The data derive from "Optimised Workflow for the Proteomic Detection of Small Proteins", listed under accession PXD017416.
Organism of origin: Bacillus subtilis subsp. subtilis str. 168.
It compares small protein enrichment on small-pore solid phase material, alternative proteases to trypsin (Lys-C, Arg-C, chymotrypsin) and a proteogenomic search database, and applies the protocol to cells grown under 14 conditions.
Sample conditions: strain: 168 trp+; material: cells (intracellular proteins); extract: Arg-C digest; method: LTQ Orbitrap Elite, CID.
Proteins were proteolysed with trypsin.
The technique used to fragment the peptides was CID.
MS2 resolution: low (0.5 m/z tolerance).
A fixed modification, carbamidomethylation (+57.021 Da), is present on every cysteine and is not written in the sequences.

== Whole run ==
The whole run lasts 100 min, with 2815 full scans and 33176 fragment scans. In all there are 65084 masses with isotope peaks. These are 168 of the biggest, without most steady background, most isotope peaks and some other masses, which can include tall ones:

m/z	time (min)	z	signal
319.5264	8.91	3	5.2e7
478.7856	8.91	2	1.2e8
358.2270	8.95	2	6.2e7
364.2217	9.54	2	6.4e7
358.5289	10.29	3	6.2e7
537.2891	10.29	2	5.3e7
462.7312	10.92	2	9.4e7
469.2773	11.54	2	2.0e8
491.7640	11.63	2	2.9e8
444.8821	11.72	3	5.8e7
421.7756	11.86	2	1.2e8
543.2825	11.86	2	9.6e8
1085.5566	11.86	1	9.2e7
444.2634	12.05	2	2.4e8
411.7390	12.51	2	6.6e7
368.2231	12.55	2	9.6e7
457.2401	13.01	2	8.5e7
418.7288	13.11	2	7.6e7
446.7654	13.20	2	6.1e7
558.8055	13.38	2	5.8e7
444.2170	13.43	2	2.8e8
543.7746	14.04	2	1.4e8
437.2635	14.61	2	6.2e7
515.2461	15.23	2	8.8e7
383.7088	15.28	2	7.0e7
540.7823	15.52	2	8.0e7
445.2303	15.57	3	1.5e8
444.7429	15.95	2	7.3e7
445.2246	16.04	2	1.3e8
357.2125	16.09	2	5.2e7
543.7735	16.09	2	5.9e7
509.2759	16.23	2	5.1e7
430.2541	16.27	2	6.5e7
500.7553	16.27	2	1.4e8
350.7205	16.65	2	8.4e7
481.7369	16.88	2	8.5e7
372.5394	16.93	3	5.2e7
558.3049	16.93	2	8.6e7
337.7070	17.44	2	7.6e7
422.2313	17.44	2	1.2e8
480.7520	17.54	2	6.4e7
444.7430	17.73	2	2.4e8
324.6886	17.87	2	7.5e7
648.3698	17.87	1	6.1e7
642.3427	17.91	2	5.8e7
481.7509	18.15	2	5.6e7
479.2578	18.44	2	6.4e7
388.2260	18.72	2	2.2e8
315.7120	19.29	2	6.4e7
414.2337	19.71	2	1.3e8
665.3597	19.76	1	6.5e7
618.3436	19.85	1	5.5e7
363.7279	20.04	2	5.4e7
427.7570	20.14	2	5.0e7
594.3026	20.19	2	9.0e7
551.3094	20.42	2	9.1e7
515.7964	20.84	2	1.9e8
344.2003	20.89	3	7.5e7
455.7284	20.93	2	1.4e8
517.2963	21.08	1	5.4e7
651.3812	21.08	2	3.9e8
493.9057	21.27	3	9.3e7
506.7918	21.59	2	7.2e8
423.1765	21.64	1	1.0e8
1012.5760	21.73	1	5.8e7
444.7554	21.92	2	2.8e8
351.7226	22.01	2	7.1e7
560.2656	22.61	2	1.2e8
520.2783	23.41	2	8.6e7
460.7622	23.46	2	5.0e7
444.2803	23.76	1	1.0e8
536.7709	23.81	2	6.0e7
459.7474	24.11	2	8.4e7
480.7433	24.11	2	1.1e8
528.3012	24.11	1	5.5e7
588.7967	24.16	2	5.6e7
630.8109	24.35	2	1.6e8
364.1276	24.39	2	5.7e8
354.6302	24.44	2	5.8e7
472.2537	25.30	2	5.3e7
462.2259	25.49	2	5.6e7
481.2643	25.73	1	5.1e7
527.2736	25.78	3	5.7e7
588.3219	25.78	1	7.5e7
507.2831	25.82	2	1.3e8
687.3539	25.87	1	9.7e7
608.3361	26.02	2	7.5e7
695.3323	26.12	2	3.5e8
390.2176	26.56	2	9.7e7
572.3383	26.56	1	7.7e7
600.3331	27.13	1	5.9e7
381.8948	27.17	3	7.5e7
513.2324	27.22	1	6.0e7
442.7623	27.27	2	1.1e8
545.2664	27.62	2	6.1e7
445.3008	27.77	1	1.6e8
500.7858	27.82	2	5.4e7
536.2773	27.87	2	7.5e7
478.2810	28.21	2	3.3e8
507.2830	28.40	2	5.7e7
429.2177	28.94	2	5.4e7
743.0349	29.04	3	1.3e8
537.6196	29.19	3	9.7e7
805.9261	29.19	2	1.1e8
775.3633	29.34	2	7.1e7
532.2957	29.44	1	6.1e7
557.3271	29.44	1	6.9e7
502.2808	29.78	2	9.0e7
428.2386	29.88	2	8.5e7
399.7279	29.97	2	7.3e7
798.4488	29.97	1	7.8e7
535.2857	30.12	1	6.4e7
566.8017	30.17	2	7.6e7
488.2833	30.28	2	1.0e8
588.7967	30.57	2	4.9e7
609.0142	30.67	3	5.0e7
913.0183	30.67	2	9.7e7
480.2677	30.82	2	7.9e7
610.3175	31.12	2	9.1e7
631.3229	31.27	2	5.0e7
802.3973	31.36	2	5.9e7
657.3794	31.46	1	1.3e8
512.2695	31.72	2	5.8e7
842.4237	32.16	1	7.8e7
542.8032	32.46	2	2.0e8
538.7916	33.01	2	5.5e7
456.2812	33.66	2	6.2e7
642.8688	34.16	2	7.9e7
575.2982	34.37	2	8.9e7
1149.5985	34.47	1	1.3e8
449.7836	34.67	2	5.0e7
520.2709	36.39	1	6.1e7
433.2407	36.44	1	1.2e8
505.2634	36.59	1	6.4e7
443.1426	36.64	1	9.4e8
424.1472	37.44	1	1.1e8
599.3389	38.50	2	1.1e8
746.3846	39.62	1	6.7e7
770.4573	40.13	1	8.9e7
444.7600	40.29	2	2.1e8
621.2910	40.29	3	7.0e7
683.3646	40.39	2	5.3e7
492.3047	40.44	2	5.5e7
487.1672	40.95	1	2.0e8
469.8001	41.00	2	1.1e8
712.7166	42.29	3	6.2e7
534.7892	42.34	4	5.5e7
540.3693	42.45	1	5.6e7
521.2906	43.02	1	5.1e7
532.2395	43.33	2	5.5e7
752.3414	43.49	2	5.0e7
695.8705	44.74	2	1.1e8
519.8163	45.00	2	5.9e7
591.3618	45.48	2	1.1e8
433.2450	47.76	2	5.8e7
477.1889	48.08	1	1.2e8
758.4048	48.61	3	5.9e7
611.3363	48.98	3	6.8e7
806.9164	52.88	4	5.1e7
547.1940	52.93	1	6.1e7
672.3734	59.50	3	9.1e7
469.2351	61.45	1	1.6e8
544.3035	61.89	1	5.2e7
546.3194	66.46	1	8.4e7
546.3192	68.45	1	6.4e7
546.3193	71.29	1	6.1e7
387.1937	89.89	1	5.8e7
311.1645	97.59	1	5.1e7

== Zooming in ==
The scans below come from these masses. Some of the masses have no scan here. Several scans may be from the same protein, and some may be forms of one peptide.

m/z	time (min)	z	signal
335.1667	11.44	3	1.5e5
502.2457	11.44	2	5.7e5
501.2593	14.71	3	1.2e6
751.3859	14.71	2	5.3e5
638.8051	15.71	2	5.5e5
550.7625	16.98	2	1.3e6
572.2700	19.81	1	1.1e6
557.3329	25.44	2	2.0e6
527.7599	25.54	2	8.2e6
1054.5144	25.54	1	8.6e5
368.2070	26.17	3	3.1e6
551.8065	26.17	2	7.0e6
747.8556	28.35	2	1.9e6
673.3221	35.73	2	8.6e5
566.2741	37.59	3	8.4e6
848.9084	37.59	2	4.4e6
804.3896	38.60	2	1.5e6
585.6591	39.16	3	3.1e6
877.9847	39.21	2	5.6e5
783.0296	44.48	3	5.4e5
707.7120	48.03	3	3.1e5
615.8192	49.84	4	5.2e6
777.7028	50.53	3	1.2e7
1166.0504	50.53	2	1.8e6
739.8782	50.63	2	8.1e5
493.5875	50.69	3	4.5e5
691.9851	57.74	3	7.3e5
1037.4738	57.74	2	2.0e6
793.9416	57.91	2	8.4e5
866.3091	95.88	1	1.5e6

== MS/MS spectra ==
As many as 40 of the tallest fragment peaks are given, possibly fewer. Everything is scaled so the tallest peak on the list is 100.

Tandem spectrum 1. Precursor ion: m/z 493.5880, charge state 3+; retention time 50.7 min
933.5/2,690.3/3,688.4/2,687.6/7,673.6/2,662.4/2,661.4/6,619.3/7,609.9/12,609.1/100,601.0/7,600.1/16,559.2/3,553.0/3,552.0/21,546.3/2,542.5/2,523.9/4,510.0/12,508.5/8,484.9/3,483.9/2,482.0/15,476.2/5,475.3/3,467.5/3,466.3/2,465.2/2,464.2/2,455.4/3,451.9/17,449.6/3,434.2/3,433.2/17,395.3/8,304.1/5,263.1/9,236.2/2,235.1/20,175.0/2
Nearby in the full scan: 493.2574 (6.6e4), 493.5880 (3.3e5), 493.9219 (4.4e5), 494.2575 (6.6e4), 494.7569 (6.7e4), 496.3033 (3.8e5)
Peak assignments:
y1 +R 175.0
y2 +E 304.1
y3 +E 433.2
y4 +I 546.3
y5 +D 661.4
y6²⁺ +K 395.3
y7²⁺ +L 451.9
y8²⁺ +I 508.5
y9²⁺ +S 552.0
y10²⁺ +N 609.1
b2 +DF 263.1
b4 +NS 464.2
b6 +IL 690.3
b8 +KD 933.5
b8²⁺ 467.5
b9²⁺ +I 523.9
b5-H2O 559.2
a2 235.1
y10-H2O²⁺ or y10-NH3²⁺ 600.1
y3 iso1 434.2
y5 iso1 662.4
Peptide candidates:
1. DFNSILKDIEER (prob. 99%)

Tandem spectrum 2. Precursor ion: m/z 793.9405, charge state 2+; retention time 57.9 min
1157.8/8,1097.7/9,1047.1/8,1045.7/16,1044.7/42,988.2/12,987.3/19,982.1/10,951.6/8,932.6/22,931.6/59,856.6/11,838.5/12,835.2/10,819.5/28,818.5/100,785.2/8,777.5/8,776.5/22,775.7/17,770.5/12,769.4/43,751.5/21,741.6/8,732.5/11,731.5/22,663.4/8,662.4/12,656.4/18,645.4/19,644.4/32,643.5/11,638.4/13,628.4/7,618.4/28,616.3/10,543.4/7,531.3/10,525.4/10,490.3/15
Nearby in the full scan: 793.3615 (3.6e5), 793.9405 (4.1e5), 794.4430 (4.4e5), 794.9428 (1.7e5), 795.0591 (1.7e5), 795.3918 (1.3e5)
Peak assignments:
y4 490.3
y5 +Q 618.4
y6 +L 731.5
y7 +S 818.5
y8 +I 931.6
y9 +L 1044.7
y10 +L 1157.8
b6 543.4
b7 +L 656.4
b8 +I 769.4
b9 +S 856.6
b11 +LQ 1097.7
b6-H2O 525.4
b7-H2O 638.4
b8-H2O 751.5
b9-H2O 838.5
b10-H2O 951.6
a7 628.4
prec-H2O²⁺ 785.2
y6 iso1 732.5
b8 iso1 770.5
y7 iso1 819.5
y8 iso1 932.6
y9 iso1 1045.7
Peptide candidates:
1. GVGDTLLISLQDVTR (prob. 99%)

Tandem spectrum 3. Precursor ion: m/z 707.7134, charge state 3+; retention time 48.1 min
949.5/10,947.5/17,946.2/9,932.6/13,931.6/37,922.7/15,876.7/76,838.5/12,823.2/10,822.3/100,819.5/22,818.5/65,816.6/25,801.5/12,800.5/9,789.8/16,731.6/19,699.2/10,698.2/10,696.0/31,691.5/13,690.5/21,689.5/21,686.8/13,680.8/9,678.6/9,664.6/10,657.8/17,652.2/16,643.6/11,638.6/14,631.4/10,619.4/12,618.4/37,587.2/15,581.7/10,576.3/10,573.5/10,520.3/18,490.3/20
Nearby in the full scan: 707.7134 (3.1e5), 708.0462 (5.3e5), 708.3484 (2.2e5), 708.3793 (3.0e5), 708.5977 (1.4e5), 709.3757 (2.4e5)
Relative to scan 2, the neutral mass is about 534.25 Da heavier. The peaks in common include that scan's y4, y5, y6, y7 and y8.
Peak assignments:
y4 490.3
y5 +Q 618.4
y6 +L 731.6
y7 +S 818.5
y8 +I 931.6
y17²⁺ 922.7
b13²⁺ 696.0
b15²⁺ +LQ 816.6
y7-H2O 800.5
y7-NH3 801.5
b12-H2O²⁺ 643.6
y5 iso1 619.4
y7 iso1 819.5
y8 iso1 932.6
Peptide candidates:
1. YNKEGVGDTLLISLQDVTR (prob. 90%)

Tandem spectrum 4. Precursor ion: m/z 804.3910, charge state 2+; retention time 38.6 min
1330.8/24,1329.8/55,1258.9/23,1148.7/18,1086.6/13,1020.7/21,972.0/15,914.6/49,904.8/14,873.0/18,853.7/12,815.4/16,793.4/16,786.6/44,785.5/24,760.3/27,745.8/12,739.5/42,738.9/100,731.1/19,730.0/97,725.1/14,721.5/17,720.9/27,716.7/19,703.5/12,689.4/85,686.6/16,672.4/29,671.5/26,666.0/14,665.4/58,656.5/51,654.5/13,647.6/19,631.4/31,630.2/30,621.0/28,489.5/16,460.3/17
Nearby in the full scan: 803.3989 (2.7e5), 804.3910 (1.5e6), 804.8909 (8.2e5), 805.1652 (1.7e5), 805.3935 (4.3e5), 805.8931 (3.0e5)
Peak assignments:
y8 793.4
y11 +PEE 1148.7
b4 460.3
b6 +PE 686.6
b7 +E 815.4
b8 +V 914.6
b10 +GD 1086.6
b12 +TA 1258.9
b12²⁺ 630.2
b13 +A 1329.8
b13²⁺ 665.4
b13 iso1 1330.8
Peptide candidates:
1. RTTTPEEVGDTAAFL (prob. 99%)

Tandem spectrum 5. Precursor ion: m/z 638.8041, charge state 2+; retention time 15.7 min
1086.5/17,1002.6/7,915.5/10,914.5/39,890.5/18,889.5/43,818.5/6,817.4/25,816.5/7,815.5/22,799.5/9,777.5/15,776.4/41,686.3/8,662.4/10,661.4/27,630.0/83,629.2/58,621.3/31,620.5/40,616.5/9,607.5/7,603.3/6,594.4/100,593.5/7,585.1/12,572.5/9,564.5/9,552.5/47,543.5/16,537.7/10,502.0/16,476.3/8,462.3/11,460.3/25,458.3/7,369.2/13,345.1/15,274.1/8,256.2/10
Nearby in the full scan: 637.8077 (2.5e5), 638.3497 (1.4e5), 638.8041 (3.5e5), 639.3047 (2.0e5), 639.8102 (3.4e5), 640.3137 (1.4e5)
Against scan 4, this peptide measures about 331.17 Da lighter. Recurring here: scan 4's b4, b6, b7, b8 and b10. Shifted by that mass: that scan's y8 to 462.3 (y5 here), y11 to 817.4 (y8 here).
Peak assignments:
y5 462.3
y8 +PEE 817.4
b4 460.3
b6 +PE 686.3
b7 +E 815.5
b8 +V 914.5
b10 +GD 1086.5
b11²⁺ +T 594.4
y4-H2O 345.1
prec-H2O²⁺ 630.0
b7 iso1 816.5
y8 iso1 818.5
b8 iso1 915.5
Peptide candidates:
1. RTTTPEEVGDTA (prob. 99%)

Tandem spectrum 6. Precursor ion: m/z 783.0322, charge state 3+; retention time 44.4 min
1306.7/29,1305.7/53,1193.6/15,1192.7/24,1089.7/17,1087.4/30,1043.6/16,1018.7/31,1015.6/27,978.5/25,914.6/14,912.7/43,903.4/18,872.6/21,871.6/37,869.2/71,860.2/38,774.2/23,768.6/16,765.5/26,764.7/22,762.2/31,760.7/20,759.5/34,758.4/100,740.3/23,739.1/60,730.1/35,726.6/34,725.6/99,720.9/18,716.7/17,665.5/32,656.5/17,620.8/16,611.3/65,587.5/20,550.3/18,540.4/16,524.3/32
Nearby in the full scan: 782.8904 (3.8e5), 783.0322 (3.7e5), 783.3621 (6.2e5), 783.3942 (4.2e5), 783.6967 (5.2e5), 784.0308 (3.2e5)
Peak assignments:
y4 524.3
y5 +S 611.3
y6 +F 758.4
y7 +L 871.6
y8 +F 1018.7
b8 914.6
b13²⁺ 665.5
b14²⁺ +F 739.1
b16²⁺ +LF 869.2
b17²⁺ +S 912.7
b19²⁺ +DM(+15.99) 1043.6
b20²⁺ +S 1087.4
b5-NH3 540.4
b13-H2O²⁺ 656.5
b14-H2O²⁺ 730.1
b16-H2O²⁺ 860.2
b17-H2O²⁺ 903.4
y6 iso1 759.5
y7 iso1 872.6
Peptide candidates:
1. RTTTPEEVGDTAAFLFSDM(+15.99)SR (prob. 90%)

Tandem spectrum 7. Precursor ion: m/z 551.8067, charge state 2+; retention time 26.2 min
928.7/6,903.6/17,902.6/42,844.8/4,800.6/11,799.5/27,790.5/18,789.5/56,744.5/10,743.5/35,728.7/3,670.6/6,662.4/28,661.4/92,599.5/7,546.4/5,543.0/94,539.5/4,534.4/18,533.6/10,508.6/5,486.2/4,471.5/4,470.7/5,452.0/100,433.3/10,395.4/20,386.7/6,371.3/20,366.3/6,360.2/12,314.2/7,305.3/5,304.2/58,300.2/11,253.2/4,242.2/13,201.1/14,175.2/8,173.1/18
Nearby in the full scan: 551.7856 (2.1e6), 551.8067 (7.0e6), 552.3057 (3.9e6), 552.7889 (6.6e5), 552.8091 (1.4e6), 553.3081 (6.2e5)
Compared with scan 1, this peptide measures about 376.14 Da lighter. The peaks in common include that scan's y1, y2, y3, y4, y5, y6²⁺, y7²⁺ and y8²⁺. Shifted by that mass: that scan's b6 to 314.2 (b3 here).
Peak assignments:
y1 +R 175.2
y2 +E 304.2
y3 +E 433.3
y4 +I 546.4
y5 +D 661.4
y6 +K 789.5
y6²⁺ 395.4
y7 +L 902.6
y7²⁺ 452.0
y8²⁺ +I 508.6
b2 +SI 201.1
b3 +L 314.2
b6 +KDI 670.6
b7 +E 799.5
b8 +E 928.7
b5-H2O 539.5
a2 173.1
prec-H2O²⁺ 543.0
y5 iso1 662.4
y6 iso1 790.5
b7 iso1 800.6
y7 iso1 903.6
Peptide candidates:
1. SILKDIEER (prob. 99%)

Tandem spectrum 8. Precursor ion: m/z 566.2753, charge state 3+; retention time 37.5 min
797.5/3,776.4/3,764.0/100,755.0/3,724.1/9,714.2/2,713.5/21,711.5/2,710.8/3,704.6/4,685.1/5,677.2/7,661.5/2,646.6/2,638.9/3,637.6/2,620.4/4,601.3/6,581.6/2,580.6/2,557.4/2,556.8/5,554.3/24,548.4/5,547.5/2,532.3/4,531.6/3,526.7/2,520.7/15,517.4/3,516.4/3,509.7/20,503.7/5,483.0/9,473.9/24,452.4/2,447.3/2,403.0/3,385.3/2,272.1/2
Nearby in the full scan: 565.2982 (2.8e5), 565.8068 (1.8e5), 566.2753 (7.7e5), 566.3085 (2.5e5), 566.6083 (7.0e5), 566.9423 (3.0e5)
Peak assignments:
y7 776.4
y11²⁺ 620.4
y13²⁺ +GE 713.5
y14²⁺ +T 764.0
b3 +GIT 272.1
b14-H2O²⁺ 724.1
y14³⁺ or b10-H2O²⁺ 509.7
b6-H2O or y10-H2O²⁺ 554.3
Peptide candidates:
1. GITGENLHVDSGFHIT (prob. 80%)

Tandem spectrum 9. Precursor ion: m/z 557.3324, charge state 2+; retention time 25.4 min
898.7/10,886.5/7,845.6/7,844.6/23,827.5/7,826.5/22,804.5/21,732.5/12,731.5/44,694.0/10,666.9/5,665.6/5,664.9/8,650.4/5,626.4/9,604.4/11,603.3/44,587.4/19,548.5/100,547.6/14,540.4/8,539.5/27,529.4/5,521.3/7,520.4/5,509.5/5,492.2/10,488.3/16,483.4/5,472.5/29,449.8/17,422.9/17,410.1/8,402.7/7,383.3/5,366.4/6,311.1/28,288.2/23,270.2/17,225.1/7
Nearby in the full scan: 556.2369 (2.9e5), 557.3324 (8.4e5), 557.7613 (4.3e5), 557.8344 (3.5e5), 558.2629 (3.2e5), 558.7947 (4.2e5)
Peak assignments:
y2 +LR 288.2
y4 +AE 488.3
y5 +D 603.3
y6 +K 731.5
y7 +I 844.6
y7²⁺ 422.9
y8²⁺ +V 472.5
b3 +GLV 270.2
b4 +I 383.3
b6 +KD 626.4
b8 +AE 826.5
a5 483.4
prec-H2O²⁺ 548.5
y5 iso1 604.4
y6 iso1 732.5
y7 iso1 845.6
Peptide candidates:
1. GLVIKDAELR (prob. 99%)

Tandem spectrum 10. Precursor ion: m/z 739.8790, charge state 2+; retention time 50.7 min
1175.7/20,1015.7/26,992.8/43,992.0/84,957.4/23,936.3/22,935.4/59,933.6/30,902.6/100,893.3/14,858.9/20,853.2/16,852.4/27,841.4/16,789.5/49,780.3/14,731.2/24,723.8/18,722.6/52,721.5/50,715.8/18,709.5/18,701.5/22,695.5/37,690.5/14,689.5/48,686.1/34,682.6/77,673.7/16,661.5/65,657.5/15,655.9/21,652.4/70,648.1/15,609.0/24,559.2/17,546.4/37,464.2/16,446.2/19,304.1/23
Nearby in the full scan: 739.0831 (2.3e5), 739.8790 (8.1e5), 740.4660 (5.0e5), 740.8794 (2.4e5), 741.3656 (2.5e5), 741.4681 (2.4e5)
The same neutral mass as scan 1, at another charge and at about the same time. Shared peaks include scan 1's b4, b6, b8, y4, y5 and y10²⁺.
Peak assignments:
y4 546.4
y5 +D 661.5
y6 +K 789.5
y7 +L 902.6
y8 +I 1015.7
y10²⁺ +NS 609.0
y11²⁺ +F 682.6
b4 464.2
b6 +IL 690.5
b8 +KD 933.6
b10 +IE 1175.7
b4-H2O 446.2
prec-H2O²⁺ 731.2
Peptide candidates:
1. DFNSILKDIEER (prob. 99%)

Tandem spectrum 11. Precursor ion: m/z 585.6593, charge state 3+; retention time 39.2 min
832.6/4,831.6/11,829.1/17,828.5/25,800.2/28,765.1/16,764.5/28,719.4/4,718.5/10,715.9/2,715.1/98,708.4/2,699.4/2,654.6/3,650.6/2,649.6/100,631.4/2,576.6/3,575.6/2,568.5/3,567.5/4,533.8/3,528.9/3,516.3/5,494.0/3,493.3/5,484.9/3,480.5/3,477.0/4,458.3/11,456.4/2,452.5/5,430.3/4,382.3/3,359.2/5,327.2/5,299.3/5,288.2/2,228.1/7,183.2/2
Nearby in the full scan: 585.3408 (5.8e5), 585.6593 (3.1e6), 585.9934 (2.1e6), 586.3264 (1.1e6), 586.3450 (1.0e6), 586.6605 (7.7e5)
Peak assignments:
y2 +LR 288.2
y9²⁺ 528.9
y12²⁺ +PSG 649.6
y13²⁺ +M 715.1
y14²⁺ +V 764.5
y15²⁺ +A 800.2
y16²⁺ +G 828.5
b3 +VGA 228.1
b4 +V 327.2
b5 +M 458.3
b8 +PSG 699.4
Peptide candidates:
1. VGAVMPSGLVIKDAELR (prob. 90%)

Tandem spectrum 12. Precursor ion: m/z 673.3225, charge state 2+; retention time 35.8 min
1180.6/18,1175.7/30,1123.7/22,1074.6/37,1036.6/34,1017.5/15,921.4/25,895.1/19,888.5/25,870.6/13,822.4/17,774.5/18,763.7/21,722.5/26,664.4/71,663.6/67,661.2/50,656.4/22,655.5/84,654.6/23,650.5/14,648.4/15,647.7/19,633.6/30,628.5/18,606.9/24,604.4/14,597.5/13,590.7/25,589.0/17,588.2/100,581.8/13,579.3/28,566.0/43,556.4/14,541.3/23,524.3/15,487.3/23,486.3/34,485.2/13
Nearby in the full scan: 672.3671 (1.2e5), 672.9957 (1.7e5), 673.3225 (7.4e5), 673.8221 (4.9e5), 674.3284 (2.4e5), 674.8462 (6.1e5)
Peak assignments:
y5 524.3
y6 +H 661.2
y7 +L 774.5
y8 +N 888.5
y9 +E 1017.5
y10 +G 1074.6
y11 +T 1175.7
y11²⁺ 588.2
b8 822.4
b9 +V 921.4
b10 +D 1036.6
b11 +S 1123.7
b12 +G 1180.6
prec-H2O²⁺ 664.4
Peptide candidates:
1. GITGENLHVDSGF (prob. 99%)

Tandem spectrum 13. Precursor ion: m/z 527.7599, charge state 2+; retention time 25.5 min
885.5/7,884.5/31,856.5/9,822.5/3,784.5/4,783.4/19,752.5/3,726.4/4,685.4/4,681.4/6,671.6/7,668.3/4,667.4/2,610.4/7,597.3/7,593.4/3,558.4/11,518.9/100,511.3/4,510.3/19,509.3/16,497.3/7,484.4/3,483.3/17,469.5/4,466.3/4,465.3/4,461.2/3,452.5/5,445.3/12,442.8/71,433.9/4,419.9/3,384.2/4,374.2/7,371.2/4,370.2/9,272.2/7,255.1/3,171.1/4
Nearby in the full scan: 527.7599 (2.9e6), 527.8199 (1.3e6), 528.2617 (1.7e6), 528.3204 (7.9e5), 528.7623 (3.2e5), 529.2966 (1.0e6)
Against scan 12, this peptide measures about 291.13 Da lighter. The peaks in common include scan 12's b8. Shifted by that mass: that scan's y6 to 370.2 (y3 here), y7 to 483.3 (y4 here), y8 to 597.3 (y5 here), y9 to 726.4 (y6 here), y10 to 783.4 (y7 here).
Peak assignments:
y3 +HVD 370.2
y4 +L 483.3
y5 +N 597.3
y6 +E 726.4
y7 +G 783.4
y8 +T 884.5
y8²⁺ 442.8
b2 +GI 171.1
b3 +T 272.2
b7 685.4
b8 +H 822.5
y4-H2O 465.3
y4-NH3 466.3
b7-H2O 667.4
b7-NH3 668.3
prec-H2O²⁺ 518.9
y4 iso1 484.4
y7 iso1 784.5
y8 iso1 885.5
Peptide candidates:
1. GITGENLHVD (prob. 99%)

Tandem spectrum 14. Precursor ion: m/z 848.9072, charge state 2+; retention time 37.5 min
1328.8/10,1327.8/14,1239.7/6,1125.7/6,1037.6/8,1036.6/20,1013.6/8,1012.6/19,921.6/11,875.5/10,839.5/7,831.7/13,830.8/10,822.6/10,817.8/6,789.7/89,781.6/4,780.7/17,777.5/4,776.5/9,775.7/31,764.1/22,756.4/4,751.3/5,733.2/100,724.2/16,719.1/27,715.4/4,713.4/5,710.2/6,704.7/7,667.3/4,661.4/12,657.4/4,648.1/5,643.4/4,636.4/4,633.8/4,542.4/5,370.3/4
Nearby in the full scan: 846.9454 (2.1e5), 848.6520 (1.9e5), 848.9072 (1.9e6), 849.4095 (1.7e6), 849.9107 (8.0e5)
Compared with scan 12, this peptide measures about 351.17 Da heavier. Shared peaks include that scan's b8, b9 and b10. Moved by the same mass, divided by the ion's charge: that scan's y5 to 875.5 (y8 here), y6 to 1012.6 (y9 here), y7 to 1125.7 (y10 here), y8 to 1239.7 (y11 here), y11²⁺ to 764.1 (y14²⁺ here).
Peak assignments:
y3 +HIT 370.3
y6 +SGF 661.4
y8 +VD 875.5
y9 +H 1012.6
y10 +L 1125.7
y11 +N 1239.7
y13²⁺ +GE 713.4
y14²⁺ +T 764.1
b8 822.6
b9 +V 921.6
b10 +D 1036.6
b13 +SGF 1327.8
b14²⁺ +H 733.2
b15²⁺ +I 789.7
y6-H2O 643.4
b7-H2O 667.3
a7 657.4
y9 iso1 1013.6
b10 iso1 1037.6
b13 iso1 1328.8
Peptide candidates:
1. GITGENLHVDSGFHIT (prob. 90%)

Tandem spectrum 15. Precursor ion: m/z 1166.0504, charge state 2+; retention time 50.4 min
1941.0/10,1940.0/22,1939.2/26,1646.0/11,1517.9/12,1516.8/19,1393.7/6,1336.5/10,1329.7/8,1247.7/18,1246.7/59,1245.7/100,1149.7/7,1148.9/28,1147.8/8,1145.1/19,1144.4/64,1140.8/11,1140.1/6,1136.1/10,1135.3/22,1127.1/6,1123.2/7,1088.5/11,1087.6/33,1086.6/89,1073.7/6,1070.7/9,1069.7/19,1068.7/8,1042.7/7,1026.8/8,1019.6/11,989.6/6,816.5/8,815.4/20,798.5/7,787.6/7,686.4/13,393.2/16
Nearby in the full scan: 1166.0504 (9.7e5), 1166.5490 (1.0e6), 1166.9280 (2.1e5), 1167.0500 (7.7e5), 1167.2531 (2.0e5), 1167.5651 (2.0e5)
Against scan 4, the neutral mass is about 723.32 Da heavier. The peaks in common include scan 4's b6, b7, b10 and b13. Moved by the same mass: scan 4's y8 to 1516.8 (y14 here).
Peak assignments:
y3 +MSR 393.2
y9 1073.7
y10 +A 1144.4
y11 +T 1245.7
y14 +VGD 1516.8
y15 +E 1646.0
b6 686.4
b7 +E 815.4
b10 +VGD 1086.6
b13 +TAA 1329.7
b18 1939.2
b7-NH3 798.5
b10-H2O 1068.7
b10-NH3 1069.7
a7 787.6
b7 iso1 816.5
b10-NH3 iso1 1070.7
b10 iso1 1087.6
y11 iso1 1246.7
y14 iso1 1517.9
b18 iso1 1940.0
Peptide candidates:
1. RTTTPEEVGDTAAFLFSDMSR (prob. 90%)

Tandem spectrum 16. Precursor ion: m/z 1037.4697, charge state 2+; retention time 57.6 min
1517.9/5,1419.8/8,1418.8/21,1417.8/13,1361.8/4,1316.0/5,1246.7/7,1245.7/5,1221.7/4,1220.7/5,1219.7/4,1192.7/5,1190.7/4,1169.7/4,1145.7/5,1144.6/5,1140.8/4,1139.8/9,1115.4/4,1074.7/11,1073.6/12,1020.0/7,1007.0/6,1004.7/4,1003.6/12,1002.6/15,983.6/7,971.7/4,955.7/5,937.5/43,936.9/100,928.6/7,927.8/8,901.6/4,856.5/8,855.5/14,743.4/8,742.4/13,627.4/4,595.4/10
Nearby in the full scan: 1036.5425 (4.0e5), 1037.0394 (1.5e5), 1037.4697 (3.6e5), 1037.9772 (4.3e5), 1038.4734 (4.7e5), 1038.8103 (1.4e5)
Against scan 15, this peptide measures about 257.16 Da lighter. Recurring here: that scan's y9, y10 and y11.
Peak assignments:
y5 595.4
y6 +F 742.4
y7 +L 855.5
y8 +F 1002.6
y9 +A 1073.6
y10 +A 1144.6
y11 +T 1245.7
y13 +GD 1417.8
y17²⁺ 936.9
b12 1219.7
y17-H2O²⁺ 927.8
b10-H2O 983.6
y6 iso1 743.4
y7 iso1 856.5
y8 iso1 1003.6
Peptide candidates:
1. TTPEEVGDTAAFLFSDMSR (prob. 99%)

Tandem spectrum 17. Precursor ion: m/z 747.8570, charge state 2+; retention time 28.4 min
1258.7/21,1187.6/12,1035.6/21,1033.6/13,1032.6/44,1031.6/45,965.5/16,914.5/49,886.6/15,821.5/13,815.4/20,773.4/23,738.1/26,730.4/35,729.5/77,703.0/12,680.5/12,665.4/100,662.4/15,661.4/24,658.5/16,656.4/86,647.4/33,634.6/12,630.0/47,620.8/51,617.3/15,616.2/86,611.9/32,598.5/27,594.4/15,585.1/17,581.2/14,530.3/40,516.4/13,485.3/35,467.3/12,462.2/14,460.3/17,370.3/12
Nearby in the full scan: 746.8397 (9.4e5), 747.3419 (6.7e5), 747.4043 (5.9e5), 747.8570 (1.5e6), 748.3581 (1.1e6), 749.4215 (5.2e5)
Against scan 4, this peptide measures about 113.07 Da lighter. The peaks in common include scan 4's b4, b7, b8, b12, b12²⁺ and b13²⁺. Shifted by that mass: scan 4's y8 to 680.5 (y7 here), y11 to 1035.6 (y10 here).
Peak assignments:
y6 581.2
y7 +V 680.5
y10 +PEE 1035.6
b4 460.3
b7 +PEE 815.4
b8 +V 914.5
b11 +GDT 1187.6
b11²⁺ 594.4
b12 +A 1258.7
b12²⁺ 630.0
b13²⁺ +A 665.4
a6 658.5
Peptide candidates:
1. RTTTPEEVGDTAAF (prob. 90%)

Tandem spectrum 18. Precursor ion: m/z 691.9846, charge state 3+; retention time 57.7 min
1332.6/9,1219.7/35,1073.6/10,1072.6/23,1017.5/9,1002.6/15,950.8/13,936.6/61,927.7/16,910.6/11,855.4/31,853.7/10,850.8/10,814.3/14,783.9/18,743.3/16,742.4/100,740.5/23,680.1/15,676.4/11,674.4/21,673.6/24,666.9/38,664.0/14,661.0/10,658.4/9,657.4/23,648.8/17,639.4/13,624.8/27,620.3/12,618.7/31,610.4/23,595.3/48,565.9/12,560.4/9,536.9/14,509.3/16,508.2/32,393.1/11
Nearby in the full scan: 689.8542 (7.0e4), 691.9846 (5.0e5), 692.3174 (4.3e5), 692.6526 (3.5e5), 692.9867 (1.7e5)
The same neutral mass as scan 16, in a different charge state and at about the same time. Recurring here: scan 16's b12, y5, y6, y7, y8 and y17²⁺.
Peak assignments:
y3 +MSR 393.1
y4 +D 508.2
y5 +S 595.3
y6 +F 742.4
y7 +L 855.4
y8 +F 1002.6
y17²⁺ 936.6
b6 657.4
b11 1072.6
b11²⁺ 536.9
b12 +F 1219.7
b12²⁺ 610.4
b13 +L 1332.6
b13²⁺ 666.9
b14²⁺ +F 740.5
b15²⁺ +S 783.9
b18²⁺ +DMS 950.8
y17-H2O²⁺ 927.7
b6-H2O 639.4
b6 iso1 658.4
y6 iso1 743.3
Peptide candidates:
1. TTPEEVGDTAAFLFSDMSR (prob. 99%)

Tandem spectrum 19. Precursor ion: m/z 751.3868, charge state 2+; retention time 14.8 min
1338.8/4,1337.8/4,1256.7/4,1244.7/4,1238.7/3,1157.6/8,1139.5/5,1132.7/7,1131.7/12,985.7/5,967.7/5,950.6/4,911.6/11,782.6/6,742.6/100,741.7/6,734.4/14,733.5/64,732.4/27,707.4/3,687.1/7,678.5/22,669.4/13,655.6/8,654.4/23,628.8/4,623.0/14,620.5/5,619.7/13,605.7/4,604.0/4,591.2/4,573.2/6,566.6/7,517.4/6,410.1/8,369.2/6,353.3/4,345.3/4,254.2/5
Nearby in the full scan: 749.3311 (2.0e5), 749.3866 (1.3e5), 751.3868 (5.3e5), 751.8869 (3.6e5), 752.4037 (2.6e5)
Peak assignments:
y3 +VVK 345.3
y5 +GD 517.4
y6 +H 654.4
y7 +K 782.6
y8 +E 911.6
y10 +GY 1131.7
y10²⁺ 566.6
y11 +L 1244.7
y11²⁺ 623.0
y12²⁺ +Q 687.1
b8 985.7
b10 +GD 1157.6
b11 +V 1256.7
b3-H2O 353.3
b8-H2O 967.7
b10-H2O 1139.5
b11-H2O 1238.7
b12-H2O 1337.8
prec-H2O²⁺ 742.6
y10 iso1 1132.7
Peptide candidates:
1. EQLGYEKHGDVVK (prob. 99%)

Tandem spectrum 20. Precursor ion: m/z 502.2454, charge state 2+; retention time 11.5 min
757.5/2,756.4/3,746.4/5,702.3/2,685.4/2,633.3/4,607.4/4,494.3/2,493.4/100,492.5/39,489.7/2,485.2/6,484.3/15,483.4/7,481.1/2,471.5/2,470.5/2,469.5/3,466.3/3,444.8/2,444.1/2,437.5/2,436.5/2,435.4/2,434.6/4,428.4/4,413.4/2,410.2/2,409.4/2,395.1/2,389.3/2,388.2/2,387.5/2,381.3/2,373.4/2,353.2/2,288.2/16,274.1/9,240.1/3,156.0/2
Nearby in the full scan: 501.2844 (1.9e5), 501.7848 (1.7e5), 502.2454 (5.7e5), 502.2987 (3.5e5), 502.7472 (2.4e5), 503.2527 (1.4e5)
Peak assignments:
y5 633.3
y6 +L 746.4
y3-H2O 395.1
b2-H2O 240.1
b6-H2O 702.3
prec-H2O²⁺ 493.4
Peptide candidates:
1. EQLGYEKH (prob. 99%)

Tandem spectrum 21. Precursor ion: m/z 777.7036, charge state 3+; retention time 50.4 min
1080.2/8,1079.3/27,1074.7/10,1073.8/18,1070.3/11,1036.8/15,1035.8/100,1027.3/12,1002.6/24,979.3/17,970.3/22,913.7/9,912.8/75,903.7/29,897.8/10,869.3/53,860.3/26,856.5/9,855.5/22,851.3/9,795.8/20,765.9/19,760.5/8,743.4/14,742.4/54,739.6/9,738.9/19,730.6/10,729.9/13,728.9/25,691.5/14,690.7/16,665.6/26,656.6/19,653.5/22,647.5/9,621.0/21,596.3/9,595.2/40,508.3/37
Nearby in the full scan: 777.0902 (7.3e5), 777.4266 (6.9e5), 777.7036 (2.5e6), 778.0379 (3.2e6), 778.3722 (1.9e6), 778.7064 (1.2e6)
Relative to scan 6, the neutral mass is about 15.99 Da lighter. Recurring here: that scan's b13²⁺, b14²⁺, b16²⁺ and b17²⁺. Shifted by that mass, divided by the ion's charge: scan 6's b19²⁺ to 1035.8, y4 to 508.3, y5 to 595.2, y6 to 742.4, y7 to 855.5.
Peak assignments:
y4 508.3
y5 +S 595.2
y6 +F 742.4
y7 +L 855.5
y8 +F 1002.6
y9 +A 1073.8
b13²⁺ 665.6
b14²⁺ +F 738.9
b15²⁺ +L 795.8
b16²⁺ +F 869.3
b17²⁺ +S 912.8
b18²⁺ +D 970.3
b19²⁺ +M 1035.8
b12-H2O²⁺ 621.0
b13-H2O²⁺ 656.6
b20²⁺ or y20-H2O²⁺ 1079.3
y5 iso1 596.3
y6 iso1 743.4
y7 iso1 856.5
y9 iso1 1074.7
Peptide candidates:
1. RTTTPEEVGDTAAFLFSDMSR (prob. 90%)

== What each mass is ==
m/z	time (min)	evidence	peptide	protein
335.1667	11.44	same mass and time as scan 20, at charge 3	EQLGYEKH	ytpR
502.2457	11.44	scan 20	EQLGYEKH	ytpR
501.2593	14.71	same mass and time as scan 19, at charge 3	EQLGYEKHGDVVK	ytpR
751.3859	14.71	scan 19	EQLGYEKHGDVVK	ytpR
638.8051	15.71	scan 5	RTTTPEEVGDTA	fabI
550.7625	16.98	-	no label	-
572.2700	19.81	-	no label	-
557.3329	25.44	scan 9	GLVIKDAELR	ytpR
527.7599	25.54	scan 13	GITGENLHVD	fabI
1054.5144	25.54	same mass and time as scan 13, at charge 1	GITGENLHVD	fabI
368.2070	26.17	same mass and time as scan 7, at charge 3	SILKDIEER	fabI
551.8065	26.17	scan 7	SILKDIEER	fabI
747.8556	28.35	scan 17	RTTTPEEVGDTAAF	fabI
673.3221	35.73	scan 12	GITGENLHVDSGF	fabI
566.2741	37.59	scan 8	GITGENLHVDSGFHIT (uncertain)	fabI, if the peptide is right
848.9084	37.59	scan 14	GITGENLHVDSGFHIT	fabI
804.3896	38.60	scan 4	RTTTPEEVGDTAAFL	fabI
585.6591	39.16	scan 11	VGAVMPSGLVIKDAELR	ytpR
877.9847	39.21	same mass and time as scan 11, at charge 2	VGAVMPSGLVIKDAELR	ytpR
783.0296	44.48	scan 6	RTTTPEEVGDTAAFLFSDM(+15.99)SR	fabI
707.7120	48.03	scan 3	YNKEGVGDTLLISLQDVTR	ytpR
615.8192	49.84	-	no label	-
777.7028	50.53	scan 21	RTTTPEEVGDTAAFLFSDMSR	fabI
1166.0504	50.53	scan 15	RTTTPEEVGDTAAFLFSDMSR	fabI
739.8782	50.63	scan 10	DFNSILKDIEER	fabI
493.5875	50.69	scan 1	DFNSILKDIEER	fabI
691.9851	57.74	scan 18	TTPEEVGDTAAFLFSDMSR	fabI
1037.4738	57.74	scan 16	TTPEEVGDTAAFLFSDMSR	fabI
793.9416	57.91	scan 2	GVGDTLLISLQDVTR	ytpR
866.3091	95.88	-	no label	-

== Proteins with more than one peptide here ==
- Scans 1, 4, 5, 6, 7, 10, 12, 13, 14, 15, 16, 17, 18 and 21: 10 peptides of Enoyl-[acyl-carrier-protein] reductase [NADH] FabI (fabI, P54616). These scans cover residues 204-215 and 220-256 of its 258 residues. Scan 8 may belong here too.
- Scans 2, 3, 9, 11, 19 and 20: 6 peptides of Putative tRNA-binding protein YtpR (ytpR, O34943). These scans cover residues 5-36 and 145-161 of its 201 residues.